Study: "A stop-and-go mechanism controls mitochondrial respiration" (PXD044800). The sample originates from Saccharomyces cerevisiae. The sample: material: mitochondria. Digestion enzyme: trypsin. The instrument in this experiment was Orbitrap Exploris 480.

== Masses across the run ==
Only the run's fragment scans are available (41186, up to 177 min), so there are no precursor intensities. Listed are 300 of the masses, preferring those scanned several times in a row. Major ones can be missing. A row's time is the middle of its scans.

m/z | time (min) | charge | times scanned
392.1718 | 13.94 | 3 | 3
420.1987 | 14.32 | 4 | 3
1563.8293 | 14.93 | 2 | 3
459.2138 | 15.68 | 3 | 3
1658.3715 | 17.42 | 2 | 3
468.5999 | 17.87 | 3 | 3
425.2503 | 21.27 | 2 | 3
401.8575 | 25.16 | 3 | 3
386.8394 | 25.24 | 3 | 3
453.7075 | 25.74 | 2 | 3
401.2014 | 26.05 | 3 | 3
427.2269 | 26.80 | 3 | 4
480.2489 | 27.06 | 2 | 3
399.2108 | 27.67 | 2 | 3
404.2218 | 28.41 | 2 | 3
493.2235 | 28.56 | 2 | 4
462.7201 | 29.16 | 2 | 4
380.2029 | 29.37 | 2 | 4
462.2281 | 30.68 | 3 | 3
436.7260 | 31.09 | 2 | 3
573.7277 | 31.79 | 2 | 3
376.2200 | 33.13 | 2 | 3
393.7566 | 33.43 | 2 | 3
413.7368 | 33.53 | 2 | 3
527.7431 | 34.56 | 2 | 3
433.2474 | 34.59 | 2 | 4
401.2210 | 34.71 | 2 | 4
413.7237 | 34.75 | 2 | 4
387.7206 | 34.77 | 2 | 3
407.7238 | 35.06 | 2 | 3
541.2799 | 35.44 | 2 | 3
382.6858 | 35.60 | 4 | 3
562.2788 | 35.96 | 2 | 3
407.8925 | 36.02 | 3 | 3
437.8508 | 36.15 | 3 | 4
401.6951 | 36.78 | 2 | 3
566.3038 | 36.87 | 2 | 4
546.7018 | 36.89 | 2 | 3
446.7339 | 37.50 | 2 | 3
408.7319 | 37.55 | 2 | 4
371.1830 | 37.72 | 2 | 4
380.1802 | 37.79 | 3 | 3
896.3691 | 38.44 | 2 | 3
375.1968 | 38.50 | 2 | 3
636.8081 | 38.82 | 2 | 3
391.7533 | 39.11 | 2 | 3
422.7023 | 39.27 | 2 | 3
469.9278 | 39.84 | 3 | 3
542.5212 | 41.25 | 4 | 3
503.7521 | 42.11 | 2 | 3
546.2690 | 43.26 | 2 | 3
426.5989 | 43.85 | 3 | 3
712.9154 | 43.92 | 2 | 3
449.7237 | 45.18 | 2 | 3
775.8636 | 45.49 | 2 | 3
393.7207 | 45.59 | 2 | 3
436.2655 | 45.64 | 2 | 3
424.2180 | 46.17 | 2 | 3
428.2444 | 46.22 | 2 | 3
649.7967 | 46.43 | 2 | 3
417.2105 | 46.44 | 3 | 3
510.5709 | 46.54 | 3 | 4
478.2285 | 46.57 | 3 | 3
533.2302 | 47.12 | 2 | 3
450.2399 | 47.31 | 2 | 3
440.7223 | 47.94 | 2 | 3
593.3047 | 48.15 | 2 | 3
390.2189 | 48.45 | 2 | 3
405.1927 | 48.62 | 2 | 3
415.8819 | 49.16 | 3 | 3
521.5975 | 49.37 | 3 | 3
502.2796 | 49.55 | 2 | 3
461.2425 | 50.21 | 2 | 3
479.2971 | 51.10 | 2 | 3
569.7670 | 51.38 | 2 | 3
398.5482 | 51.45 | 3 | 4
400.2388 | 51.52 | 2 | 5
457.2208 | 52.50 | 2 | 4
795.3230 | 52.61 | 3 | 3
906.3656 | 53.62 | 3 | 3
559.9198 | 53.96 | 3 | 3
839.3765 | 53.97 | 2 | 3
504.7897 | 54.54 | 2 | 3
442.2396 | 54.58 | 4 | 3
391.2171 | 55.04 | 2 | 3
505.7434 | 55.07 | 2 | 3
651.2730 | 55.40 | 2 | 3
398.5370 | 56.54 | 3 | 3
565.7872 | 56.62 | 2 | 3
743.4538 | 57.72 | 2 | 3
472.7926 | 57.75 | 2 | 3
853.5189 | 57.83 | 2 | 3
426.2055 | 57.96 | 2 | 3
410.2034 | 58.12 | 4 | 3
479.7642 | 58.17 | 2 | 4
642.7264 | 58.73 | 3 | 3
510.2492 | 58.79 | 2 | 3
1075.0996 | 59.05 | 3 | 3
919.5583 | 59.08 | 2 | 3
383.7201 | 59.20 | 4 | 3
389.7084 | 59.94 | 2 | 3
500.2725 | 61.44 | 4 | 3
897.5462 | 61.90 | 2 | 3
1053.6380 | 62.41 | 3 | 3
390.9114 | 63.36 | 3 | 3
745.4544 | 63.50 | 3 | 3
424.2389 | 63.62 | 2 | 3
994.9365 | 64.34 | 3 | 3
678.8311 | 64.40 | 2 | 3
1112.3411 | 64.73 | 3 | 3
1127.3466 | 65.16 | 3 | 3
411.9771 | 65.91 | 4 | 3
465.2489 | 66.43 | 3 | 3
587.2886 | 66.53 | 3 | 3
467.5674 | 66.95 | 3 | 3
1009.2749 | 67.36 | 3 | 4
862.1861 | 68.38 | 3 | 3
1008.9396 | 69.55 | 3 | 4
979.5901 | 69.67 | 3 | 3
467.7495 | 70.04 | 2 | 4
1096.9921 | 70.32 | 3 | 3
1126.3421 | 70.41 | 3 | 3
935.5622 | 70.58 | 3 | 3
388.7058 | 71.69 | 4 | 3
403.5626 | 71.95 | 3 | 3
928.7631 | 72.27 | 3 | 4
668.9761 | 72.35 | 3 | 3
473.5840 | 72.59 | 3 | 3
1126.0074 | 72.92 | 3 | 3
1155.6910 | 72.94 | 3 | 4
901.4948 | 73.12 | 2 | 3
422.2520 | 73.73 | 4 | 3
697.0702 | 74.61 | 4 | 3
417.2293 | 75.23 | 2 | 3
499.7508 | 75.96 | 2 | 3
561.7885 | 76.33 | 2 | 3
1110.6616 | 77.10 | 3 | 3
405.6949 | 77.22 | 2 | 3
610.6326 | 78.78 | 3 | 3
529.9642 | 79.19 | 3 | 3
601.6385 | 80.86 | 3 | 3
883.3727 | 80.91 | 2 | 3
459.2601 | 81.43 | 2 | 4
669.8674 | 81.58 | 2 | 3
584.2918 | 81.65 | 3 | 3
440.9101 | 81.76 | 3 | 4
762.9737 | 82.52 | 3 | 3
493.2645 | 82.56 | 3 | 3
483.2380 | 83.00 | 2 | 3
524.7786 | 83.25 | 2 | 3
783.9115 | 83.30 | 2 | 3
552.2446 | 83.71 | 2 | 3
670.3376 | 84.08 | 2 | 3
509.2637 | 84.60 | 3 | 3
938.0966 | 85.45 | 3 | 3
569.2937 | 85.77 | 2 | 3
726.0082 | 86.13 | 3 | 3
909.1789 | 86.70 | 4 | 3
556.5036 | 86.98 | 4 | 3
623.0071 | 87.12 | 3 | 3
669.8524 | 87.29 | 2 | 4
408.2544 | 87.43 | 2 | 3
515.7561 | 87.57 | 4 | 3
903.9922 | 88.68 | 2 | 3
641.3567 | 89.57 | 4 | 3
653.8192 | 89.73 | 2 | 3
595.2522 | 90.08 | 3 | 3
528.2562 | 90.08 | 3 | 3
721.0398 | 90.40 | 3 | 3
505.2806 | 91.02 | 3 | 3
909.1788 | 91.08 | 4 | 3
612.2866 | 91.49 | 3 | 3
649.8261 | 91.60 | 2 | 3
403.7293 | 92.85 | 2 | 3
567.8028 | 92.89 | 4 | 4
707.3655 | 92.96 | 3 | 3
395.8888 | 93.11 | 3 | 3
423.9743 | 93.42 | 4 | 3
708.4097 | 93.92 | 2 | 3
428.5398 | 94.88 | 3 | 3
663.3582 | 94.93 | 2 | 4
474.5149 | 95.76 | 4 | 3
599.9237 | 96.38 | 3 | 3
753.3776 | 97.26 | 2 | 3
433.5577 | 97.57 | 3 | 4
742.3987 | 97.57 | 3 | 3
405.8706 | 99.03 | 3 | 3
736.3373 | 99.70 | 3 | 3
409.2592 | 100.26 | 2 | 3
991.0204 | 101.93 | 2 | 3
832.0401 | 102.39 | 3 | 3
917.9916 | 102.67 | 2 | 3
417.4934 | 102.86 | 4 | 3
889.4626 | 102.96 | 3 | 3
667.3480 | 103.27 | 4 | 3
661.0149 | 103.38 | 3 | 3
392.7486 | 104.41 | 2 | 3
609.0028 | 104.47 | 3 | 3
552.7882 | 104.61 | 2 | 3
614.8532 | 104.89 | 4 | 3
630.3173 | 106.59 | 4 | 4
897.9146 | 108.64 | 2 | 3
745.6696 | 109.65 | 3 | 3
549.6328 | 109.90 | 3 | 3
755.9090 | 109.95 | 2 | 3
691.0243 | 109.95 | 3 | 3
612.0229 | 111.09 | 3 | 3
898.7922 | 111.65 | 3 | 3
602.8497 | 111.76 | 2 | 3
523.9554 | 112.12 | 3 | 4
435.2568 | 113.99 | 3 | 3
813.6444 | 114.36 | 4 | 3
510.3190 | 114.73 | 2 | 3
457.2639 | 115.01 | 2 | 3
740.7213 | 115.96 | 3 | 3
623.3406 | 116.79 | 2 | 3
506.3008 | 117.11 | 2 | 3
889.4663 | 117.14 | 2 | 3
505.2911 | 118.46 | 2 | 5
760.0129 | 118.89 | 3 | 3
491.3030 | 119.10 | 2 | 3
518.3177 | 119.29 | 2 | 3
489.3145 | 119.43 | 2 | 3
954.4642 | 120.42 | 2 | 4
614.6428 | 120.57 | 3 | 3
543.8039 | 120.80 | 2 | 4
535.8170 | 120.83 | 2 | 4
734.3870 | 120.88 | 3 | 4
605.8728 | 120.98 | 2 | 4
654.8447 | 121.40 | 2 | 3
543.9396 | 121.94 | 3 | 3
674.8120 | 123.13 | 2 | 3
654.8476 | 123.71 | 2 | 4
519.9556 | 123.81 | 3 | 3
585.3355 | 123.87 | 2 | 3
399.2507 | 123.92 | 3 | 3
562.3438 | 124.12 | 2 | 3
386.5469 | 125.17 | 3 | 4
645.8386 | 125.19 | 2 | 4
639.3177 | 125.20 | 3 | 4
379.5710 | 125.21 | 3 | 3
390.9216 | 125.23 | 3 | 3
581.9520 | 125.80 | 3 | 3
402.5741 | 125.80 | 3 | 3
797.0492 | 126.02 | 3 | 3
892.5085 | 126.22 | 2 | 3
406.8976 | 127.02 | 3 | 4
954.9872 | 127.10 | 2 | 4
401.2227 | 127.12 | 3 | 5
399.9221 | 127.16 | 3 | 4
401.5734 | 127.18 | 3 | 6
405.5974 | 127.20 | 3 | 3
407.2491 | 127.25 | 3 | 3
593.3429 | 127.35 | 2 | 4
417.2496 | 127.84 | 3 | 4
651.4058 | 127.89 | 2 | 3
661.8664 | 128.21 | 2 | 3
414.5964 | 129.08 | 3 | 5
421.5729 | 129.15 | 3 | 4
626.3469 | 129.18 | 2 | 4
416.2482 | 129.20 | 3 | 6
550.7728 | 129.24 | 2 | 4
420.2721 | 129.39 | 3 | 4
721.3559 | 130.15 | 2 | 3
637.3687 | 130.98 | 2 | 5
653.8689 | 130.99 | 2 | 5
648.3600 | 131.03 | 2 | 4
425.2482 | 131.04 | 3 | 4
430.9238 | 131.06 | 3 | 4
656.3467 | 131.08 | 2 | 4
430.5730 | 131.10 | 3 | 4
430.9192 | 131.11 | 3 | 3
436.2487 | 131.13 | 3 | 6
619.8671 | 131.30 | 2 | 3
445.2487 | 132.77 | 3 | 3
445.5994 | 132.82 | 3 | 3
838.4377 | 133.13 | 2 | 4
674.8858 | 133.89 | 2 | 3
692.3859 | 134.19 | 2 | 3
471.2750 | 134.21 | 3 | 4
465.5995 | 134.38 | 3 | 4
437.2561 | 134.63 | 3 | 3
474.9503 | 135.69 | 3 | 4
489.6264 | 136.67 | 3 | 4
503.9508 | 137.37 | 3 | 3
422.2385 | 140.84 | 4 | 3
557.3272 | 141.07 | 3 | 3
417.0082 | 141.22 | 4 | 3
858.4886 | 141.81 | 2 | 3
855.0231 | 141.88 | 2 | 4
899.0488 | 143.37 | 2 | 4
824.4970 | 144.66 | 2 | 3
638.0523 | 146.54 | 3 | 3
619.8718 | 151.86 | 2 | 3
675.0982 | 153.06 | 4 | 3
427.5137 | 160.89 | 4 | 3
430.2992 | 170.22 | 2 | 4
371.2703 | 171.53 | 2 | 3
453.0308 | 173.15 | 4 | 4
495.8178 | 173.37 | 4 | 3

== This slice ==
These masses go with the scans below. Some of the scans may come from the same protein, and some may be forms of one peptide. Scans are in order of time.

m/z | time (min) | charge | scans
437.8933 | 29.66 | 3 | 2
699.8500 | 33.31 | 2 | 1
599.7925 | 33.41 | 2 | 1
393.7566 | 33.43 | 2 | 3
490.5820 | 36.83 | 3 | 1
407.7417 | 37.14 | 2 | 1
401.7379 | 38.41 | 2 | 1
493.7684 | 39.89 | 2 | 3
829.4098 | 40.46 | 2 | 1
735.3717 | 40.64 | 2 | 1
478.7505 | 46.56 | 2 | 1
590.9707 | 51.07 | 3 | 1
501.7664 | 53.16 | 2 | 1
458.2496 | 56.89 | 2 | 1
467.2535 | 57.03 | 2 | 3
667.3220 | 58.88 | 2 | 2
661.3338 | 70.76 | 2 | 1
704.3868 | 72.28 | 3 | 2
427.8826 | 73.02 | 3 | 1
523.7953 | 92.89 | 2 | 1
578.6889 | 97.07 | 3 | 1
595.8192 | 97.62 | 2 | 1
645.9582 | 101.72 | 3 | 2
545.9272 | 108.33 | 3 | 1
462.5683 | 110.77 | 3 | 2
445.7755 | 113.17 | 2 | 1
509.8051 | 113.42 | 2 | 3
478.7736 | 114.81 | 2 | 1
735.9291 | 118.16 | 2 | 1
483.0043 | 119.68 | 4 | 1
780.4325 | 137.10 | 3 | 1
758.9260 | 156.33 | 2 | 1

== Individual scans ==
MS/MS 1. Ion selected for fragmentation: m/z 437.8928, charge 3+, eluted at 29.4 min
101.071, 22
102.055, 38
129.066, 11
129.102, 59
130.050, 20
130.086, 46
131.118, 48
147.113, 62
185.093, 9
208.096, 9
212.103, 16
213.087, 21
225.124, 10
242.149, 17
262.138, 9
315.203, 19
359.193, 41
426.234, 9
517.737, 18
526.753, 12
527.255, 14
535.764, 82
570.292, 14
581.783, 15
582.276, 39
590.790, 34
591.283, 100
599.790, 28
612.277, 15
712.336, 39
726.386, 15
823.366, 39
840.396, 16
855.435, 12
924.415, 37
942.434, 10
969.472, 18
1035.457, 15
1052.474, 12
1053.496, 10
Likeliest peptide: IQTNERPNPDK [99%]
What each peak is: 591.283: y10-NH3++; 535.764: y9++; 147.113: y1; 129.102: y1-H2O; 130.086: y1-NH3; 359.193: y3; 102.055: imm. E; 590.790: y10-H2O++; 599.790: y10++; 101.071: imm. Q; 213.087: internal PD; 315.203: a3; 969.472: y8; 242.149: b2; 212.103: internal PN; 726.386: y6; 570.292: y5; 527.255: y9-NH3++; 526.753: y9-H2O++; 855.435: y7; 1053.496: y9-NH3; 225.124: b2-NH3; 185.093: internal PD-CO; 262.138: y2

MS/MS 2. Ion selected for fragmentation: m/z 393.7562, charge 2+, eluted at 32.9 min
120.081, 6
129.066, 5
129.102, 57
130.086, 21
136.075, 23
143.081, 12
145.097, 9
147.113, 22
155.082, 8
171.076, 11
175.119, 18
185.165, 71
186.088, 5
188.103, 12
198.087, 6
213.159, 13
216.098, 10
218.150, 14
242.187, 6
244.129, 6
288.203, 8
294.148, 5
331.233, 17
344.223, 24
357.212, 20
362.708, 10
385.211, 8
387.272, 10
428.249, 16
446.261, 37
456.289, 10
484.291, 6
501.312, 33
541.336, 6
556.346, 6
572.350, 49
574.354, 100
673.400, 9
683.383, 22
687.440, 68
Likeliest peptide: VLKDIAK [99%]
What each peak is: 574.354: y5; 185.165: a2; 687.440: y6; 129.102: y1-H2O; 446.261: y4; 344.223: y6++; 147.113: y1; 130.086: y1-NH3; 357.212: internal LKD; 331.233: y3; 428.249: y4-H2O; 218.150: y2; 213.159: b2; 244.129: internal KD; 556.346: y5-H2O; 242.187: internal LK

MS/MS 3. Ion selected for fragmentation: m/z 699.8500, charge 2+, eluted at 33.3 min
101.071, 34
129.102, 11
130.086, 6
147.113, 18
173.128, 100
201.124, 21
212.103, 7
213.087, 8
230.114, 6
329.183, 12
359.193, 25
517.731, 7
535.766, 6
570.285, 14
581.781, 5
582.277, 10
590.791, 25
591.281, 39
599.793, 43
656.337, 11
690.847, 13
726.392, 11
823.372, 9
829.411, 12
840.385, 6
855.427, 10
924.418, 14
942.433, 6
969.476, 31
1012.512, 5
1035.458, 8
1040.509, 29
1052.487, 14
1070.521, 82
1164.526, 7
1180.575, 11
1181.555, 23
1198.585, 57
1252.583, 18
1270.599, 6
Relative to scan 1, this peptide measures about 87.03 Da heavier. Recurring here: scan 1's y1, y3, y5, y6, y7, y8, y9++ and y10++. Shifted by that mass: that scan's b2 to 329.183 (b3 here).
Likeliest peptide: SIQTNERPNPDK [99%]
What each peak is: 173.128: a2; 1070.521: y9; 1198.585: y10; 599.793: y10++; 591.281: y10-NH3++; 101.071: imm. Q; 969.476: y8; 1040.509: b9; 359.193: y3; 590.791: y10-H2O++; 1181.555: y10-NH3; 201.124: b2; 147.113: y1; 1252.583: b11; 570.285: y5; 690.847: parent-H2O++; 329.183: b3; 829.411: b7; 656.337: y11++; 1180.575: y10-H2O; 129.102: y1-H2O; 726.392: y6; 855.427: y7; 213.087: internal PD; 212.103: internal PN; 230.114: internal QT; 130.086: y1-NH3; 535.766: y9++; 1012.512: a9

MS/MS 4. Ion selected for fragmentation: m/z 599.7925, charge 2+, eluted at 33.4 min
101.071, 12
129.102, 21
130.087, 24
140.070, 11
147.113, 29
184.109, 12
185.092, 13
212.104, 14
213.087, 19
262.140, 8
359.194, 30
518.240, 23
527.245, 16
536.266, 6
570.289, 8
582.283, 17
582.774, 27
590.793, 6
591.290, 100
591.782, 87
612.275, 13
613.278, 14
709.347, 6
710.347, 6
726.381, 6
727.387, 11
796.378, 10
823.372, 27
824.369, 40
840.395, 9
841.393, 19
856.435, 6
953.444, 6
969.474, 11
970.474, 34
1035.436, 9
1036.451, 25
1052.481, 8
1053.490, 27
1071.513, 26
Relative to scan 1, the neutral mass is about 113.09 Da lighter. Shared peaks include scan 1's y1, y2, y3, y5 and y8.
Likeliest peptide: QTNERPNPDK [99%]
What each peak is: 359.194: y3; 147.113: y1; 1053.490: y9-NH3; 823.372: b7-NH3; 130.087: y1-NH3; 129.102: y1-H2O; 213.087: b2-NH3; 527.245: y9-NH3++; 212.104: b2-H2O; 612.275: b5-NH3; 101.071: a1; 969.474: y8; 840.395: b7; 1052.481: b9; 570.289: y5; 262.140: y2; 590.793: parent-H2O++

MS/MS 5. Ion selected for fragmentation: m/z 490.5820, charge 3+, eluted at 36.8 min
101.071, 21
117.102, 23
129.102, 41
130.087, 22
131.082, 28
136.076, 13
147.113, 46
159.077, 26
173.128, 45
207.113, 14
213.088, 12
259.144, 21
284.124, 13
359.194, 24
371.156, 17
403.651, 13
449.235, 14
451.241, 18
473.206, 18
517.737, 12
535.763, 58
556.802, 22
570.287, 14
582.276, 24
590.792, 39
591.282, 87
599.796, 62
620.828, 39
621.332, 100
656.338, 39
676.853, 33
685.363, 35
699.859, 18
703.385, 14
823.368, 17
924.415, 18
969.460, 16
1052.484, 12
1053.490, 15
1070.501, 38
Compared with scan 3, the neutral mass is about 71.04 Da heavier. Recurring here: scan 3's y1, y3, y5, y8, y9, y9++, y10++ and y11++.
Likeliest peptide: ASIQTNERPNPDK [99%]
What each peak is: 591.282: y10-NH3++; 599.796: y10++; 535.763: y9++; 147.113: y1; 129.102: y1-H2O; 590.792: y10-H2O++; 656.338: y11++; 1070.501: y9; 131.082: a2; 159.077: b2; 359.194: y3; 130.087: y1-NH3; 101.071: imm. Q; 699.859: y12++; 969.460: y8; 1053.490: y9-NH3; 570.287: y5; 213.088: internal PD

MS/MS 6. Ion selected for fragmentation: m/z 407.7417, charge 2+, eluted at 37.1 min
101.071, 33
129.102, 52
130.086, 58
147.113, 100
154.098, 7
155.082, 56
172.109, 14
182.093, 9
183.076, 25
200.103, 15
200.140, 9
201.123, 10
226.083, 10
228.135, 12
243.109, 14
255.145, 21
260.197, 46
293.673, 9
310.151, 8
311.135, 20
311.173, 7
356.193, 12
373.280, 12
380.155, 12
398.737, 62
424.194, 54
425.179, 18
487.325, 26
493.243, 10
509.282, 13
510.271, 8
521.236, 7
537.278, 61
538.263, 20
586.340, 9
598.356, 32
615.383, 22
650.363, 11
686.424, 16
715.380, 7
Likeliest peptide: QAQNIIK [99%]
What each peak is: 147.113: y1; 398.737: parent-H2O++; 537.278: b5-H2O; 130.086: y1-NH3; 424.194: b4-H2O; 129.102: y1-H2O; 260.197: y2; 101.071: a1; 598.356: y5-NH3; 487.325: y4; 183.076: b2-NH3; 615.383: y5; 311.135: b3-NH3; 538.263: b5-NH3; 425.179: b4-NH3; 686.424: y6; 200.103: b2; 172.109: a2; 243.109: internal QN; 373.280: y3; 356.193: internal QNI; 228.135: internal NI; 650.363: b6-H2O; 182.093: b2-H2O; 200.140: internal NI-CO; 310.151: b3-H2O

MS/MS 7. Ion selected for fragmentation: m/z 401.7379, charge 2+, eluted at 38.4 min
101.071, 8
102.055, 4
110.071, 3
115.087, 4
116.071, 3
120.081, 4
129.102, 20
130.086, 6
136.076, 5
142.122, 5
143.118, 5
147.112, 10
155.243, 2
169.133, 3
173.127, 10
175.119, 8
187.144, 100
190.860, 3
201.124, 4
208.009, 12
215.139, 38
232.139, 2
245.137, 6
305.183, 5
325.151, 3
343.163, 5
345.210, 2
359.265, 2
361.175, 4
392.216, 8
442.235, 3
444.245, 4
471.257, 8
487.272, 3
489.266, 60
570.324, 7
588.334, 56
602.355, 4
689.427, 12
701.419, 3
Likeliest peptide: TIVPSGTK [99%]
What each peak is: 187.144: a2; 489.266: y5; 588.334: y6; 215.139: b2; 129.102: y1-H2O; 147.112: y1; 392.216: y4; 471.257: y5-H2O; 570.324: y6-H2O; 130.086: y1-NH3; 245.137: y5++; 305.183: y3; 343.163: internal PSGT; 701.419: y7

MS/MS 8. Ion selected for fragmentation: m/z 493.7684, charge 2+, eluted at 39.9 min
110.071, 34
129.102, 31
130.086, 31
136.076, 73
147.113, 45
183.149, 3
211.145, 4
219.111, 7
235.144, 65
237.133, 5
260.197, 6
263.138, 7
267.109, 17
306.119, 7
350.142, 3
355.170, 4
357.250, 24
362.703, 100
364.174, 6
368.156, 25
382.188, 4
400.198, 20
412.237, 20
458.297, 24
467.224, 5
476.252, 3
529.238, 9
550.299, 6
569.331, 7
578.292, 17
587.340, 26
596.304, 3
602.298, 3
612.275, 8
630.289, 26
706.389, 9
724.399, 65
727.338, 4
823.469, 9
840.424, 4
Likeliest peptide: YVHETPLK [99%]
What each peak is: 362.703: y6++; 136.076: imm. Y; 724.399: y6; 235.144: a2; 147.113: y1; 110.071: imm. H; 130.086: y1-NH3; 129.102: y1-H2O; 630.289: b5; 587.340: y5; 368.156: internal HET; 357.250: y3; 458.297: y4; 412.237: y7++; 400.198: b3; 267.109: internal HE; 529.238: b4; 823.469: y7; 706.389: y6-H2O; 612.275: b5-H2O; 569.331: y5-H2O; 263.138: b2; 260.197: y2; 364.174: b6++; 467.224: internal VHET; 237.133: internal VH; 727.338: b6; 840.424: b7; 382.188: b3-H2O; 211.145: internal PL; 355.170: b6-H2O++; 602.298: a5; 183.149: internal PL-CO

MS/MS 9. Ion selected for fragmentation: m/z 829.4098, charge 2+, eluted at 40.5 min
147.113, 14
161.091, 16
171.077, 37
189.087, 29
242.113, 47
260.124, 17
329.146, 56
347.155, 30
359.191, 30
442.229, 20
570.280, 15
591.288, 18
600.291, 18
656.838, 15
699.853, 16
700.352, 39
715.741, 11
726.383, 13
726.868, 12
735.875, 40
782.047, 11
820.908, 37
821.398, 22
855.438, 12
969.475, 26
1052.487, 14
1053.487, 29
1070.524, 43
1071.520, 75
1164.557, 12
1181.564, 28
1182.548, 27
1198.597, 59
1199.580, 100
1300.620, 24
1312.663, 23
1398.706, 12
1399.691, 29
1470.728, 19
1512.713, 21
Relative to scan 5, the neutral mass is about 188.08 Da heavier. Recurring here: scan 5's y1, y3, y5, y8, y9 and y12++. Shifted by that mass: scan 5's b2 to 347.155 (b4 here).
Likeliest peptide: STASIQTNERPNPDK [99%]
What each peak is: 1071.520: b10-NH3; 1198.597: y10; 329.146: b4-H2O; 242.113: b3-H2O; 1070.524: y9; 820.908: parent-NH3++; 171.077: b2-H2O; 347.155: b4; 359.191: y3; 189.087: b2; 1053.487: y9-NH3; 1181.564: y10-NH3; 969.475: y8; 442.229: b5-H2O; 591.288: y10-NH3++; 260.124: b3; 161.091: a2; 699.853: y12++; 570.280: y5; 147.113: y1; 726.383: y6; 726.868: y13-NH3++; 855.438: y7; 1398.706: y12

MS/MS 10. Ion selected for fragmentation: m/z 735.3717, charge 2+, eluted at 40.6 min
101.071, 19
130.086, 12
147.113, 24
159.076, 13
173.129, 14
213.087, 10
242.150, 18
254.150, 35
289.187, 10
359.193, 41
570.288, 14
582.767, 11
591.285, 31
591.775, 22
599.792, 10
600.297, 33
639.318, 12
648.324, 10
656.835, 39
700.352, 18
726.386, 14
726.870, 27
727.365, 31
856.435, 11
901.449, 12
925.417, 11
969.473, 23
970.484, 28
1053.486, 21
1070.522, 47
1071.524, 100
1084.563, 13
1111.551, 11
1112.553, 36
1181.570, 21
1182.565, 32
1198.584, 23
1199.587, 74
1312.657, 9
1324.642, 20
The same neutral mass as scan 5, at another charge, but 4 min later. The peaks in common include scan 5's b2, y1, y3, y5, y8, y9 and y10++.
Likeliest peptide: ASIQTNERPNPDK [99%]
What each peak is: 1070.522: y9; 359.193: y3; 254.150: b3-H2O; 591.285: y10-NH3++; 970.484: y8 isotope; 147.113: y1; 1198.584: y10; 969.473: y8; 1053.486: y9-NH3; 101.071: imm. Q; 570.288: y5; 726.386: y6; 159.076: b2; 130.086: y1-NH3; 1111.551: b10; 599.792: y10++

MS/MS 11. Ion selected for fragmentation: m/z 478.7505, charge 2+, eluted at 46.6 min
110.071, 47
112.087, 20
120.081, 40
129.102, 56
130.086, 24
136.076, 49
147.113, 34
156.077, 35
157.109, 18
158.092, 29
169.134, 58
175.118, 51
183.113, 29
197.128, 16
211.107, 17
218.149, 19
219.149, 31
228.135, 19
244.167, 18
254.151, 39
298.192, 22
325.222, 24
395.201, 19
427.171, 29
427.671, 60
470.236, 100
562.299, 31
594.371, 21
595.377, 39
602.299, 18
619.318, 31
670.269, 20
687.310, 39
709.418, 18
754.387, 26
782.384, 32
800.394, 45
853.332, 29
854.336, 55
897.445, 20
Likeliest peptide: RLYEGYR [98%]
What each peak is: 470.236: parent-NH3++; 175.118: y1; 136.076: imm. Y; 800.394: y6; 687.310: y5; 782.384: b6; 619.318: b5; 562.299: b4; 158.092: y1-NH3; 754.387: a6; 112.087: imm. R-NH3; 395.201: y3; 157.109: y1-H2O; 602.299: b5-NH3

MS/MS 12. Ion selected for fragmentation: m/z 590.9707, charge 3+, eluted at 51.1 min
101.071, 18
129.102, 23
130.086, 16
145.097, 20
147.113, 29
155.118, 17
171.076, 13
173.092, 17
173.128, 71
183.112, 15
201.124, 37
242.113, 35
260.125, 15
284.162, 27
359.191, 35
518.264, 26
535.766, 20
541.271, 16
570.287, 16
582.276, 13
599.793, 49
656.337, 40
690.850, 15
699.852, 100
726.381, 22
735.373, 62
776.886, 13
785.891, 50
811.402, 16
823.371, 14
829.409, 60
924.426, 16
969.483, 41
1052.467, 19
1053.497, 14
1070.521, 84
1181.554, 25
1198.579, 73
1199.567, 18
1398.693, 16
Compared with scan 9, this peptide measures about 113.09 Da heavier. Shared peaks include scan 9's y3, y5, y6, y8, y9, y10, y12 and y12++.
Likeliest peptide: LSTASIQTNERPNPDK [99%]
What each peak is: 699.852: y12++; 1070.521: y9; 1198.579: y10; 173.128: a2; 735.373: y13++; 829.409: y15++; 785.891: y14++; 599.793: y10++; 969.483: y8; 656.337: y11++; 201.124: b2; 242.113: internal STA-H2O; 359.191: y3; 147.113: y1; 284.162: b3-H2O; 1181.554: y10-NH3; 129.102: y1-H2O; 726.381: y6; 145.097: internal TA-CO; 535.766: y9++; 101.071: imm. Q; 173.092: internal TA; 1398.693: y12; 130.086: y1-NH3; 570.287: y5; 690.850: y12-H2O++; 183.112: b2-H2O; 260.125: internal STA; 1053.497: y9-NH3; 776.886: y14-H2O++

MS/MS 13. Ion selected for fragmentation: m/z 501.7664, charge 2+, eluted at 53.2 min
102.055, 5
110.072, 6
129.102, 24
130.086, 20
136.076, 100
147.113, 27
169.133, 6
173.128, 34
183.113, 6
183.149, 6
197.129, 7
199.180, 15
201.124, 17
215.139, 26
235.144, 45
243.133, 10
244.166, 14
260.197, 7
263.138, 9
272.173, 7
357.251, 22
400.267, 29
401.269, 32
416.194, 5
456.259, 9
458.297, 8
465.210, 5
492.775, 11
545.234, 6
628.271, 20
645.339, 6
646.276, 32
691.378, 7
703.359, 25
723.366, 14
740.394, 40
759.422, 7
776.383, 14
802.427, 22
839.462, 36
Relative to scan 8, the neutral mass is about 16.00 Da heavier. The peaks in common include scan 8's b2, y1, y2, y3 and y4. Shifted by that mass: scan 8's b3 to 416.194, b4 to 545.234, b5 to 646.276, y6 to 740.394, y7 to 839.462.
Likeliest peptide: YVH[Oxidation]ETPLK [90%]
What each peak is: 136.076: imm. Y; 235.144: a2; 740.394: y6; 839.462: y7; 646.276: b5; 147.113: y1; 129.102: y1-H2O; 357.251: y3; 130.086: y1-NH3; 628.271: b5-H2O; 723.366: y6-NH3; 263.138: b2; 458.297: y4; 260.197: y2; 545.234: b4; 110.072: imm. H; 102.055: imm. E; 416.194: b3

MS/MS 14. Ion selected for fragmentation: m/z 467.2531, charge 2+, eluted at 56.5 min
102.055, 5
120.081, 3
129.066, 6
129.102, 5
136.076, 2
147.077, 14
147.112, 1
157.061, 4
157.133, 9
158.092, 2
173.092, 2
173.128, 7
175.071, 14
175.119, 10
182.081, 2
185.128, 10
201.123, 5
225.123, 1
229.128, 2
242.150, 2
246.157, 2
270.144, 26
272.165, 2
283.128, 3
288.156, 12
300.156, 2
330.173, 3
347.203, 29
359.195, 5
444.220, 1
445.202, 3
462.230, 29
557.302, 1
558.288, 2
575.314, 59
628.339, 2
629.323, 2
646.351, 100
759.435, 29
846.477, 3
Likeliest peptide: SSLALDTAR [99%]
What each peak is: 646.351: y6; 575.314: y5; 759.435: y7; 347.203: y3; 462.230: y4; 270.144: b3-H2O; 147.077: a2; 175.071: b2; 288.156: b3; 175.119: y1; 185.128: internal LA; 157.133: internal LA-CO; 173.128: internal SL-CO; 359.195: b4; 201.123: internal SL; 157.061: b2-H2O; 330.173: y3-NH3; 445.202: y4-NH3; 158.092: y1-NH3; 229.128: y2-NH3; 628.339: y6-H2O; 558.288: y5-NH3; 629.323: y6-NH3; 246.157: y2; 300.156: internal ALD; 173.092: internal TA; 557.302: y5-H2O; 444.220: y4-H2O

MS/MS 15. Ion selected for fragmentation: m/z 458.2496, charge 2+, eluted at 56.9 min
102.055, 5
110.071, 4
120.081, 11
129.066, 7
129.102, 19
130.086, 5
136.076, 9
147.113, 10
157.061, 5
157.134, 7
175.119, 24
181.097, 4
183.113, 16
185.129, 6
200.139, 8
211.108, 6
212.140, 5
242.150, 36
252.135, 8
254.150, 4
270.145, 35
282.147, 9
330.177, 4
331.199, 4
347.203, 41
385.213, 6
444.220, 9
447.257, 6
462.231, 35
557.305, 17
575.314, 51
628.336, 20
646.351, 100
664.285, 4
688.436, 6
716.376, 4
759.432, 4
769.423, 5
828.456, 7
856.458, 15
Compared with scan 14, the neutral mass is about 18.01 Da lighter. The peaks in common include scan 14's y1, y3, y4, y5, y6 and y7. Moved by the same mass: that scan's b2 to 157.061, b3 to 270.145.
Likeliest peptide: SS[Dehydrated]LALDTAR [75%] or S[Dehydrated]SLALDTAR [15%]
The site of the modification is ambiguous.
What each peak is (best match): 646.351: y6; 575.314: y5; 347.203: y3; 242.150: a3; 462.231: y4; 270.145: b3; 175.119: y1; 628.336: y6-H2O; 557.305: y5-H2O; 183.113: internal S[Dehydrated]L; 444.220: y4-H2O; 252.135: b3-H2O; 129.066: a2; 828.456: y8; 157.134: internal LA-CO; 185.129: internal LA; 157.061: b2; 254.150: internal S[Dehydrated]LA; 759.432: y7; 330.177: y3-NH3

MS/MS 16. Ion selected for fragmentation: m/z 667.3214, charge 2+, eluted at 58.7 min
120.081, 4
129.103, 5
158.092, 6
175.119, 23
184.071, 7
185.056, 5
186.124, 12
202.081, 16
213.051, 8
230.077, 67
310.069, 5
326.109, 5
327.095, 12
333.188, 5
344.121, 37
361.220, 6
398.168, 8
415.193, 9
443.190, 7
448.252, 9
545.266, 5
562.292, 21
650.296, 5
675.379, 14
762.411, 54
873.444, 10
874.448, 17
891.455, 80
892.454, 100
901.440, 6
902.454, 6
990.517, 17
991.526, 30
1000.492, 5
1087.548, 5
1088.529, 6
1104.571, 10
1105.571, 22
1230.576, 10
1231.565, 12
Likeliest peptide: NDNVESLNSSVR [99%]
What each peak is: 891.455: y8; 230.077: b2; 762.411: y7; 344.121: b3; 175.119: y1; 562.292: y5; 990.517: y9; 202.081: a2; 675.379: y6; 327.095: b3-NH3; 1104.571: y10; 873.444: y8-H2O; 448.252: y4; 415.193: a4; 213.051: b2-NH3; 443.190: b4; 361.220: y3; 158.092: y1-NH3; 545.266: y5-NH3; 1087.548: y10-NH3; 326.109: b3-H2O

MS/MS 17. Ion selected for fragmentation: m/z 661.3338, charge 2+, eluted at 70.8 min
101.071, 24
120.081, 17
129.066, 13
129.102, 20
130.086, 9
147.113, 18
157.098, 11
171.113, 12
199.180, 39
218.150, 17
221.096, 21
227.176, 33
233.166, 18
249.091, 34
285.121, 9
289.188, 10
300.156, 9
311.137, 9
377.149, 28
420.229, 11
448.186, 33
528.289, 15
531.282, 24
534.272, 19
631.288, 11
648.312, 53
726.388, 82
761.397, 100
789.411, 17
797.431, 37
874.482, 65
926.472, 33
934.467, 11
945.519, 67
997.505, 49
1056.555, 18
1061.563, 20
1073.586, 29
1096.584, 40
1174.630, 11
Likeliest peptide: M[Oxidation]TQAILNNC[Carbamidomethyl]LK [99%]
What each peak is: 761.397: y6; 945.519: y8; 874.482: y7; 648.312: y5; 249.091: b2; 448.186: b4; 1073.586: y9; 377.149: b3; 101.071: imm. Q; 221.096: a2; 129.102: y1-H2O; 534.272: y4; 147.113: y1; 1056.555: y9-NH3; 1174.630: y10; 420.229: y3; 631.288: y5-NH3; 130.086: y1-NH3
Likely interfering peptide: LIVAEAPTANPAR (2+, m/z 661.88): 227.176: b2; 528.289: y5; 726.388: y7; 797.431: y8; 926.472: y9; 997.505: y10; 1096.584: y11

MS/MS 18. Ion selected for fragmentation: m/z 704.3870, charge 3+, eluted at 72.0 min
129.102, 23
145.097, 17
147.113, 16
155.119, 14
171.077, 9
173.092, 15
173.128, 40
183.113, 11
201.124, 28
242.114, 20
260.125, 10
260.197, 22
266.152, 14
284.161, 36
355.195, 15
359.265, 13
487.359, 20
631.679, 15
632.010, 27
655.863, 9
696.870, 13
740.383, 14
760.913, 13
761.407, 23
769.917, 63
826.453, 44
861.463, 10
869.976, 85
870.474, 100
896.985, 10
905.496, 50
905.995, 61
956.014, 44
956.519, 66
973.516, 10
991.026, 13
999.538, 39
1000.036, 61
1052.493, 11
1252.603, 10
Against scan 12, the neutral mass is about 340.25 Da heavier. The peaks in common include that scan's b2 and y1. Shifted by that mass, divided by the ion's charge: scan 12's y10++ to 769.917 (y13++ here), y11++ to 826.453 (y14++ here), y12++ to 869.976 (y15++ here), y13++ to 905.496 (y16++ here), y14++ to 956.014 (y17++ here).
Likeliest peptide: LSTASIQTNERPNPDKVLK [99%]
What each peak is: 870.474: y15++ isotope; 869.976: y15++; 956.519: y17++ isotope; 769.917: y13++; 1000.036: y18++ isotope; 905.995: y16++ isotope; 905.496: y16++; 956.014: y17++; 826.453: y14++; 173.128: a2; 999.538: y18++; 284.161: b3-H2O; 201.124: b2; 129.102: y1-H2O; 761.407: y13-NH3++; 260.197: y2; 487.359: y4; 242.114: internal STA-H2O; 145.097: internal TA-CO; 147.113: y1; 173.092: internal TA; 355.195: b4-H2O; 359.265: y3; 991.026: y18-NH3++; 760.913: y13-H2O++; 183.113: b2-H2O; 260.125: internal STA; 861.463: y15-NH3++; 896.985: y16-NH3++

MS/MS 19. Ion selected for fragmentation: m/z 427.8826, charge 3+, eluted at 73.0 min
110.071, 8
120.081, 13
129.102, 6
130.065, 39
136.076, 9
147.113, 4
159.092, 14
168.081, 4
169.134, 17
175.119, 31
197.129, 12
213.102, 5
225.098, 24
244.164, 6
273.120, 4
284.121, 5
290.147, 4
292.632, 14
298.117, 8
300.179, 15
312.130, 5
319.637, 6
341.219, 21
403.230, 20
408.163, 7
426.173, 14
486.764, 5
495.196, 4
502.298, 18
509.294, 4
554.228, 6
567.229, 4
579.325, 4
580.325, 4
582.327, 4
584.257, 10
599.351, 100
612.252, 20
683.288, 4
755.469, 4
Likeliest peptide: SHSNWAPVIDR [99%]
What each peak is: 599.351: y5; 175.119: y1; 225.098: b2; 612.252: b5; 403.230: y3; 502.298: y4; 169.134: internal PV-CO; 300.179: y5++; 159.092: imm. W; 426.173: b4; 197.129: internal PV; 584.257: a5; 298.117: b5-NH3++; 110.071: imm. H; 408.163: b4-H2O; 312.130: b3; 273.120: y2-NH3; 582.327: y5-NH3; 683.288: b6; 290.147: y2

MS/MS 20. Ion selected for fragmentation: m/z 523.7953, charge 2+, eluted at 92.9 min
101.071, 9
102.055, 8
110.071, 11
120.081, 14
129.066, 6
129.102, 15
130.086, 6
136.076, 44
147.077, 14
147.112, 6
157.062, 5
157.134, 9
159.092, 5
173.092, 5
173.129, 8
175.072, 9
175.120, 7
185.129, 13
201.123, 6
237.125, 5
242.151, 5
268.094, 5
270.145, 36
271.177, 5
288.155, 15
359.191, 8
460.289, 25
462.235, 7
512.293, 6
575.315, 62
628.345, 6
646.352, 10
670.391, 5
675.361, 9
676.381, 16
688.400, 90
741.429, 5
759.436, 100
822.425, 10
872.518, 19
Compared with scan 14, the neutral mass is about 113.08 Da heavier. Shared peaks include scan 14's b2, b3 and b4. Shifted by that mass: that scan's y3 to 460.289 (y4 here), y4 to 575.315 (y5 here), y5 to 688.400 (y6 here), y6 to 759.436 (y7 here), y7 to 872.518 (y8 here).
Likeliest peptide: SSLALDTARL [99%]
What each peak is: 759.436: y7; 688.400: y6; 575.315: y5; 270.145: b3-H2O; 460.289: y4; 872.518: y8; 288.155: b3; 147.077: a2; 185.129: internal LA; 175.072: b2; 157.134: internal LA-CO; 359.191: b4; 173.129: internal SL-CO; 201.123: internal SL; 173.092: internal TA; 741.429: y7-H2O; 670.391: y6-H2O; 157.062: b2-H2O; 271.177: y2-NH3

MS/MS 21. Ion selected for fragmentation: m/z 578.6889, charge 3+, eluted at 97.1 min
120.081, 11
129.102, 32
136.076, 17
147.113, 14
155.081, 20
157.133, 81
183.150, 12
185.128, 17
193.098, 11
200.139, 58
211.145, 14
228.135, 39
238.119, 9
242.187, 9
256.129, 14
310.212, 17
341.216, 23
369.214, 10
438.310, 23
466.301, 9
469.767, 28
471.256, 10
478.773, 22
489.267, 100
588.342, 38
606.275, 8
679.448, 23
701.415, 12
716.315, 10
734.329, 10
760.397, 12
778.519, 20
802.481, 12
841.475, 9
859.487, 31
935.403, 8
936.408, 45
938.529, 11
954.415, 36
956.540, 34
Against scan 7, this peptide measures about 931.58 Da heavier. Recurring here: that scan's y1, y5, y6 and y7.
Likeliest peptide: NIIKPIVPGTIVPSGTK [99%]
What each peak is: 489.267: y5; 200.139: a2; 228.135: b2; 588.342: y6; 956.540: y10; 129.102: y1-H2O; 859.487: y9; 469.767: y10-H2O++; 341.216: b3; 438.310: internal KPIV; 679.448: b6; 478.773: y10++; 155.081: internal PG; 778.519: b7; 310.212: internal PIV; 256.129: internal PGT; 211.145: internal PI; 147.113: y1; 701.415: y7; 183.150: internal PI-CO; 938.529: y10-H2O; 471.256: y5-H2O; 369.214: internal PGTI; 242.187: internal IK; 238.119: internal PGT-H2O; 841.475: y9-H2O

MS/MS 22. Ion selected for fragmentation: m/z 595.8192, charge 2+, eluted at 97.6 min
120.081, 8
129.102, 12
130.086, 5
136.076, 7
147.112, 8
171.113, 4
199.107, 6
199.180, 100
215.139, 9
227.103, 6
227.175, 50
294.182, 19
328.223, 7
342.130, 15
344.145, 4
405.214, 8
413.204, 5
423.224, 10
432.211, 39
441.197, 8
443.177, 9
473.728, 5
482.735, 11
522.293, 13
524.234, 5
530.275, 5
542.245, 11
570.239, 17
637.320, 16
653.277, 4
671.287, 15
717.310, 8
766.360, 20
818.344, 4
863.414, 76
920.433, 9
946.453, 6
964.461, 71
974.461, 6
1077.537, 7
Likeliest peptide: IITPEDVEFK [99%]
What each peak is: 199.180: a2; 863.414: y7; 964.461: y8; 227.175: b2; 432.211: y7++; 766.360: y6; 294.182: y2; 570.239: internal PEDVE; 637.320: y5; 342.130: internal PED; 522.293: y4; 129.102: y1-H2O; 482.735: y8++; 423.224: y3; 215.139: internal IT; 443.177: internal TPED; 405.214: y3-H2O; 441.197: internal PEDV; 120.081: imm. F; 147.112: y1; 717.310: internal PEDVEF; 328.223: b3; 1077.537: y9; 946.453: y8-H2O; 199.107: internal TP; 227.103: internal PE; 473.728: y8-H2O++; 130.086: y1-NH3; 530.275: y9-H2O++; 171.113: internal TP-CO; 344.145: internal EDV

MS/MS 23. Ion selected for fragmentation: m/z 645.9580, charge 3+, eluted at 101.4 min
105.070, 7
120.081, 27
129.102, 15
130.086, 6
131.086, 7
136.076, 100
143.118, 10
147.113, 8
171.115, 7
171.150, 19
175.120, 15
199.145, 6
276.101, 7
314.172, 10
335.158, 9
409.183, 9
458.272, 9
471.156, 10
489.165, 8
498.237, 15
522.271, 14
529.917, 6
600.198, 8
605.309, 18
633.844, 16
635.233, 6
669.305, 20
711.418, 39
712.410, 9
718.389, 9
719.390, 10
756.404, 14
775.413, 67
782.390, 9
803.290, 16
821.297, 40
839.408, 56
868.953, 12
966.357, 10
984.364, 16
Likeliest peptide: no confident match

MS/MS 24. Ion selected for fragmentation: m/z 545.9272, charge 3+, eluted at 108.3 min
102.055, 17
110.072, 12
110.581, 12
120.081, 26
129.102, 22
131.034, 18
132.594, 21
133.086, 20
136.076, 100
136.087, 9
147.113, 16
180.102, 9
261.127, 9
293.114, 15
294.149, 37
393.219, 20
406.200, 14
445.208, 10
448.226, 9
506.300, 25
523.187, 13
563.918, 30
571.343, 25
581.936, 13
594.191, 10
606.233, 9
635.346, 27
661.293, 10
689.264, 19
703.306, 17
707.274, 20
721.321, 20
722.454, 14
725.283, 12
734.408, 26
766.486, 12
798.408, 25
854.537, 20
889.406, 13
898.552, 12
Likeliest peptide: IMM[Dioxidation]DTTLYELVM[Oxidation]K [60%] or IM[Dioxidation]MDTTLYELVM[Oxidation]K [25%]
The site of the modification is ambiguous.
What each peak is (best match): 136.076: imm. Y; 294.149: y2; 635.346: y5; 734.408: y6-CH4SO; 506.300: y4; 798.408: y6; 571.343: y5-CH4SO; 129.102: y1-H2O; 393.219: y3; 707.274: b6-H2O; 102.055: imm. E; 147.113: y1; 406.200: internal LYE; 523.187: b4; 725.283: b6; 606.233: b5-H2O

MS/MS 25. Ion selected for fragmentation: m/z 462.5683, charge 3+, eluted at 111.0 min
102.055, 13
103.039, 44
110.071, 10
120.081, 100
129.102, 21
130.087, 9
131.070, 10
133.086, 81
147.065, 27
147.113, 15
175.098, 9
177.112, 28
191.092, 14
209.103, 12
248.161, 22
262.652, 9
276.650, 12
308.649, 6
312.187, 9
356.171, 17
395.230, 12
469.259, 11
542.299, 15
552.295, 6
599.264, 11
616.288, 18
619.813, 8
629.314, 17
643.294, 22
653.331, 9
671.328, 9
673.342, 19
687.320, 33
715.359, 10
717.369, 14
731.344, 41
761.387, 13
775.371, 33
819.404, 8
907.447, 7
Likeliest peptide: FAHLM[Oxidation]VEFFTK [99%]
What each peak is: 120.081: imm. F; 248.161: y2; 129.102: y1-H2O; 616.288: b5; 356.171: b3; 147.113: y1; 542.299: y4; 102.055: imm. E; 395.230: y3; 469.259: b4; 110.071: imm. H; 715.359: b6; 130.087: y1-NH3; 262.652: y4-H2O++; 671.328: y5; 653.331: y5-H2O; 619.813: y10++; 308.649: b5++; 552.295: b5-CH4SO

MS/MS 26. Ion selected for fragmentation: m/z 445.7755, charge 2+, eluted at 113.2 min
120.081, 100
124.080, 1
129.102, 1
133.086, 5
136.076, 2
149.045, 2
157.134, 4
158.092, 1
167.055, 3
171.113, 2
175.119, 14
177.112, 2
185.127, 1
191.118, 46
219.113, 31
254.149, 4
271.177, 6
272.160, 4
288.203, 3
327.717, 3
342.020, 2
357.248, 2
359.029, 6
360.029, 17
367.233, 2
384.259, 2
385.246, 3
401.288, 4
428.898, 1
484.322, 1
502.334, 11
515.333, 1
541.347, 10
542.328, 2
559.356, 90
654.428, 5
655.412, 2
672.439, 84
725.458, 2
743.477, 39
Likeliest peptide: FAIGTLIR [99%]
What each peak is: 120.081: imm. F; 559.356: y5; 672.439: y6; 191.118: a2; 743.477: y7; 219.113: b2; 175.119: y1; 502.334: y4; 541.347: y5-H2O; 271.177: y2-NH3; 654.428: y6-H2O; 157.134: internal AI-CO; 272.160: internal IGT; 254.149: internal IGT-H2O; 401.288: y3; 327.717: y6-H2O++; 385.246: internal IGTL; 288.203: y2; 542.328: y5-NH3; 655.412: y6-NH3; 384.259: y3-NH3; 171.113: internal IG; 158.092: y1-NH3; 484.322: y4-H2O; 185.127: internal AI

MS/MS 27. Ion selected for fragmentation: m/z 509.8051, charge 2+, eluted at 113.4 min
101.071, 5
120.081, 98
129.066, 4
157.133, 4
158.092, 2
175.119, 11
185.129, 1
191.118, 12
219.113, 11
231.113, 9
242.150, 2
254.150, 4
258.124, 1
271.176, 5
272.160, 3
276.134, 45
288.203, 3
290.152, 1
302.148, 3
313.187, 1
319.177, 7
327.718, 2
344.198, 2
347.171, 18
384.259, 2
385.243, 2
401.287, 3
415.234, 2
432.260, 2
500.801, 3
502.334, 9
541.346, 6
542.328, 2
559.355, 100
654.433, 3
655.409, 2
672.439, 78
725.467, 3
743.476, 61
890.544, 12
Relative to scan 26, the neutral mass is about 128.06 Da heavier. Recurring here: scan 26's y1, y2, y3, y4, y5, y6 and y7. Shifted by that mass: that scan's b2 to 347.171 (b4 here).
Likeliest peptide: GAFAIGTLIR [99%]
What each peak is: 559.355: y5; 120.081: imm. F; 672.439: y6; 743.476: y7; 276.134: b3; 347.171: b4; 890.544: y8; 191.118: internal AF-CO; 219.113: internal AF; 175.119: y1; 502.334: y4; 319.177: a4; 541.346: y5-H2O; 101.071: a2; 271.176: y2-NH3; 254.150: internal IGT-H2O; 129.066: b2; 157.133: internal AI-CO; 654.433: y6-H2O; 401.287: y3; 288.203: y2; 272.160: internal IGT; 500.801: parent-H2O++; 725.467: y7-H2O; 542.328: y5-NH3; 384.259: y3-NH3; 385.243: internal IGTL; 242.150: internal AIG; 655.409: y6-NH3; 158.092: y1-NH3; 327.718: y6-H2O++; 185.129: internal AI; 258.124: b3-H2O; 290.152: internal AFA

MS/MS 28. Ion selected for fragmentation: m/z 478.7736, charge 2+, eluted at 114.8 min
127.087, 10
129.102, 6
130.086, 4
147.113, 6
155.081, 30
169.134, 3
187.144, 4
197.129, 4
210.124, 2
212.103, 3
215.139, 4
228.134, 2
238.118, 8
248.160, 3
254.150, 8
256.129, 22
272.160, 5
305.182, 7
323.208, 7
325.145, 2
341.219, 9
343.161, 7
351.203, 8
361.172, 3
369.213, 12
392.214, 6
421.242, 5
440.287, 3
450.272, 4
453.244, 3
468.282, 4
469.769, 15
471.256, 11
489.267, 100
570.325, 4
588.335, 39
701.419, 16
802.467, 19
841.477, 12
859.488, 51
Compared with scan 7, the neutral mass is about 154.07 Da heavier. Recurring here: scan 7's y1, y3, y4, y5, y6 and y7. Moved by the same mass: that scan's b2 to 369.213 (b4 here).
Likeliest peptide: PGTIVPSGTK [99%]
What each peak is: 489.267: y5; 859.488: y9; 588.335: y6; 155.081: b2; 256.129: b3; 802.467: y8; 701.419: y7; 469.769: parent-H2O++; 841.477: y9-H2O; 369.213: b4; 471.256: y5-H2O; 127.087: a2; 341.219: a4; 238.118: b3-H2O; 351.203: b4-H2O; 254.150: internal GTI-H2O; 343.161: internal PSGT; 305.182: y3; 392.214: y4; 147.113: y1; 129.102: y1-H2O; 421.242: y9-H2O++; 272.160: internal GTI; 450.272: b5-H2O; 468.282: b5; 570.325: y6-H2O; 197.129: internal VP; 187.144: internal TI-CO; 215.139: internal TI; 130.086: y1-NH3; 169.134: internal VP-CO; 440.287: a5; 248.160: y2; 228.134: a3

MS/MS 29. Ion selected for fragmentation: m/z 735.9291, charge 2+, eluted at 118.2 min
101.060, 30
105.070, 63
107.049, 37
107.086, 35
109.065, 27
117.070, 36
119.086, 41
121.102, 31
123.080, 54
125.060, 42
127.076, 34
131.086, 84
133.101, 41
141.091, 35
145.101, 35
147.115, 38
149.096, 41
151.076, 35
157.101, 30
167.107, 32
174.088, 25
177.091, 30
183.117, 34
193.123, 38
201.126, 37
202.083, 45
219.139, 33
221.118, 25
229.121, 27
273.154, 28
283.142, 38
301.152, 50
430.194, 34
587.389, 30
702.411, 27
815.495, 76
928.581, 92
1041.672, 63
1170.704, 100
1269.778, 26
Likeliest peptide: NSVEILLDVVNKK [99%]
What each peak is: 1170.704: y10; 928.581: y8; 815.495: y7; 1041.672: y9; 301.152: b3; 202.083: b2; 283.142: b3-H2O; 147.115: y1; 430.194: b4; 587.389: y5; 273.154: a3; 702.411: y6; 229.121: internal VE; 1269.778: y11; 174.088: a2

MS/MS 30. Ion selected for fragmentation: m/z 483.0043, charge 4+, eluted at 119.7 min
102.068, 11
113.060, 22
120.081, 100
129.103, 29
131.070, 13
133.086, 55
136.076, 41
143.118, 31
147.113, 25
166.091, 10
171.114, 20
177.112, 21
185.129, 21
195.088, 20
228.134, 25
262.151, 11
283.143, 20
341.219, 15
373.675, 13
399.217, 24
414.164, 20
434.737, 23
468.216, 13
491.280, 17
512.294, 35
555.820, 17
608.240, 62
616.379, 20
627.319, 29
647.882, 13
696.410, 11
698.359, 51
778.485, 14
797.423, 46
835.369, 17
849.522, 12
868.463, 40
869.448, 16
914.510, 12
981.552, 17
Likeliest peptide: GHPSDNLGGILAVADHLSR [99%]
What each peak is: 608.240: b6; 698.359: y6; 797.423: y7; 868.463: y8; 512.294: y4; 143.118: internal LG-CO; 627.319: y5; 228.134: internal NL; 399.217: y7++; 434.737: y8++; 185.129: internal LA; 171.114: internal LG; 195.088: b2; 414.164: internal PSDN; 835.369: b9; 491.280: y9++; 981.552: y9; 341.219: internal LGGI; 262.151: y2

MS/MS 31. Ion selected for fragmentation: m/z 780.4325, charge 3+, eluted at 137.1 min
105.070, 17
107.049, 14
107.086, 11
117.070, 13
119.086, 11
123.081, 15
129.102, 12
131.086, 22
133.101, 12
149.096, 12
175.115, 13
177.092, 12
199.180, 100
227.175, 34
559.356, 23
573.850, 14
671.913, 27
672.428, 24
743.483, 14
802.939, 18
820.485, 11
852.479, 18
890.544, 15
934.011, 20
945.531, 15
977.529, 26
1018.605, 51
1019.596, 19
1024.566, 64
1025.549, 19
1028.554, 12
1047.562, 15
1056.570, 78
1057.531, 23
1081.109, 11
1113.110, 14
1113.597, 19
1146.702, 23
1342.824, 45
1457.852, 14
Likeliest peptide: ILGTSYVM[Oxidation]DPVKGAFAIGTLIR via the M+1 peak [99%]
What each peak is: 199.180: a2; 1056.570: y20++; 1024.566: y20-CH4SO++; 1018.605: y10; 1342.824: y13; 227.175: b2; 671.913: y13++; 977.529: y18++; 1146.702: y11; 559.356: y5; 934.011: y17++; 852.479: y16++; 802.939: y15++; 890.544: y8; 945.531: y18-CH4SO++; 1047.562: y20-H2O++; 743.483: y7; 1113.110: y21++; 1457.852: y14; 573.850: y11++; 1081.109: y21-CH4SO++; 820.485: y16-CH4SO++

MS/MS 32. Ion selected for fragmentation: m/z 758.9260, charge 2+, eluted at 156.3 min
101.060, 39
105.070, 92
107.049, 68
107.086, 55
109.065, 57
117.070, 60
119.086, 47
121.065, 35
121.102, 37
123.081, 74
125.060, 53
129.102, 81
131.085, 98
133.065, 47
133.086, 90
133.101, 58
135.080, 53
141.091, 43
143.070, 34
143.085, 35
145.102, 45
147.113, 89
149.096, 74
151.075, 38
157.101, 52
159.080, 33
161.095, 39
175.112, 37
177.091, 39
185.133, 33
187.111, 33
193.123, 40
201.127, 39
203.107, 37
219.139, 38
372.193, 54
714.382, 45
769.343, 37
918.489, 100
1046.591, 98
Likeliest peptide: [Gln->pyro-Glu]-QFLVKDVLEAMIK [90%]
What each peak is: 918.489: y8; 1046.591: y9; 147.113: y1; 129.102: y1-H2O; 372.193: b3; 714.382: b6

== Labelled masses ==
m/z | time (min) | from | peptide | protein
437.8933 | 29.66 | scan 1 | IQTNERPNPDK | PDH1
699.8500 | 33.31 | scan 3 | SIQTNERPNPDK | PDH1
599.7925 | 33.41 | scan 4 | QTNERPNPDK | PDH1
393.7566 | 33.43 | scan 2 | VLKDIAK | PDH1
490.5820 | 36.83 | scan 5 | ASIQTNERPNPDK | PDH1
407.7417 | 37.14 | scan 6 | QAQNIIK | PDH1
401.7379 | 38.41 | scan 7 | TIVPSGTK | PDH1
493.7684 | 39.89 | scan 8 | YVHETPLK | PDH1
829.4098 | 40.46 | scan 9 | STASIQTNERPNPDK | PDH1
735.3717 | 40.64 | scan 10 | ASIQTNERPNPDK | PDH1
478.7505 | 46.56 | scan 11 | RLYEGYR | CCM1
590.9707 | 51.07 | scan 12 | LSTASIQTNERPNPDK | PDH1
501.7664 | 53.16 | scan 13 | YVH[Oxidation]ETPLK | PDH1
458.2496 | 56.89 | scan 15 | SS[Dehydrated]LALDTAR (site uncertain) | PDH1
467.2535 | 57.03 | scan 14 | SSLALDTAR | PDH1
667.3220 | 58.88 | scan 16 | NDNVESLNSSVR | MRPL51
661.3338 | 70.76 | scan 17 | M[Oxidation]TQAILNNC[Carbamidomethyl]LK | CCM1
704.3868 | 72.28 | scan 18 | LSTASIQTNERPNPDKVLK | PDH1
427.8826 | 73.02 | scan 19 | SHSNWAPVIDR | CCM1
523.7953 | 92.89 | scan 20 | SSLALDTARL | PDH1
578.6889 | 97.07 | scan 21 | NIIKPIVPGTIVPSGTK | PDH1
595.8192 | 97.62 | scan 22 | IITPEDVEFK | CCM1
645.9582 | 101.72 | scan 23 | unknown | -
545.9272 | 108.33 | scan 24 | IMM[Dioxidation]DTTLYELVM[Oxidation]K (site uncertain) | CCM1
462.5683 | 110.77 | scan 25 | FAHLM[Oxidation]VEFFTK | CCM1
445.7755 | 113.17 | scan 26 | FAIGTLIR | PDH1
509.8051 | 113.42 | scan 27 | GAFAIGTLIR | PDH1
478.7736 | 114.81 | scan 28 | PGTIVPSGTK | PDH1
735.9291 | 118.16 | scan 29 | NSVEILLDVVNKK | CCM1
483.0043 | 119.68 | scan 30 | GHPSDNLGGILAVADHLSR | PDH1
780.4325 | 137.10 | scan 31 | ILGTSYVM[Oxidation]DPVKGAFAIGTLIR via the M+1 peak | PDH1
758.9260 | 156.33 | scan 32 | [Gln->pyro-Glu]-QFLVKDVLEAMIK | PDH1

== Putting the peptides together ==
- Scans 1, 2, 3, 4, 5, 6, 7, 8, 9, 10, 12, 13, 14, 15, 18, 20, 21, 26, 27, 28, 30, 31 and 32: 20 peptides of Probable 2-methylcitrate dehydratase (PDH1, Q12428). These scans cover residues 24-64, 81-122, 136-154 and 166-178 of its 516 residues.
- Scans 11, 17, 19, 22, 24, 25 and 29: 7 peptides of Mitochondrial 15S rRNA processing factor CCM1 (CCM1, P48237). These scans cover residues 53-62, 158-168, 282-292, 682-688, 734-746, 788-798 and 837-849 of its 864 residues.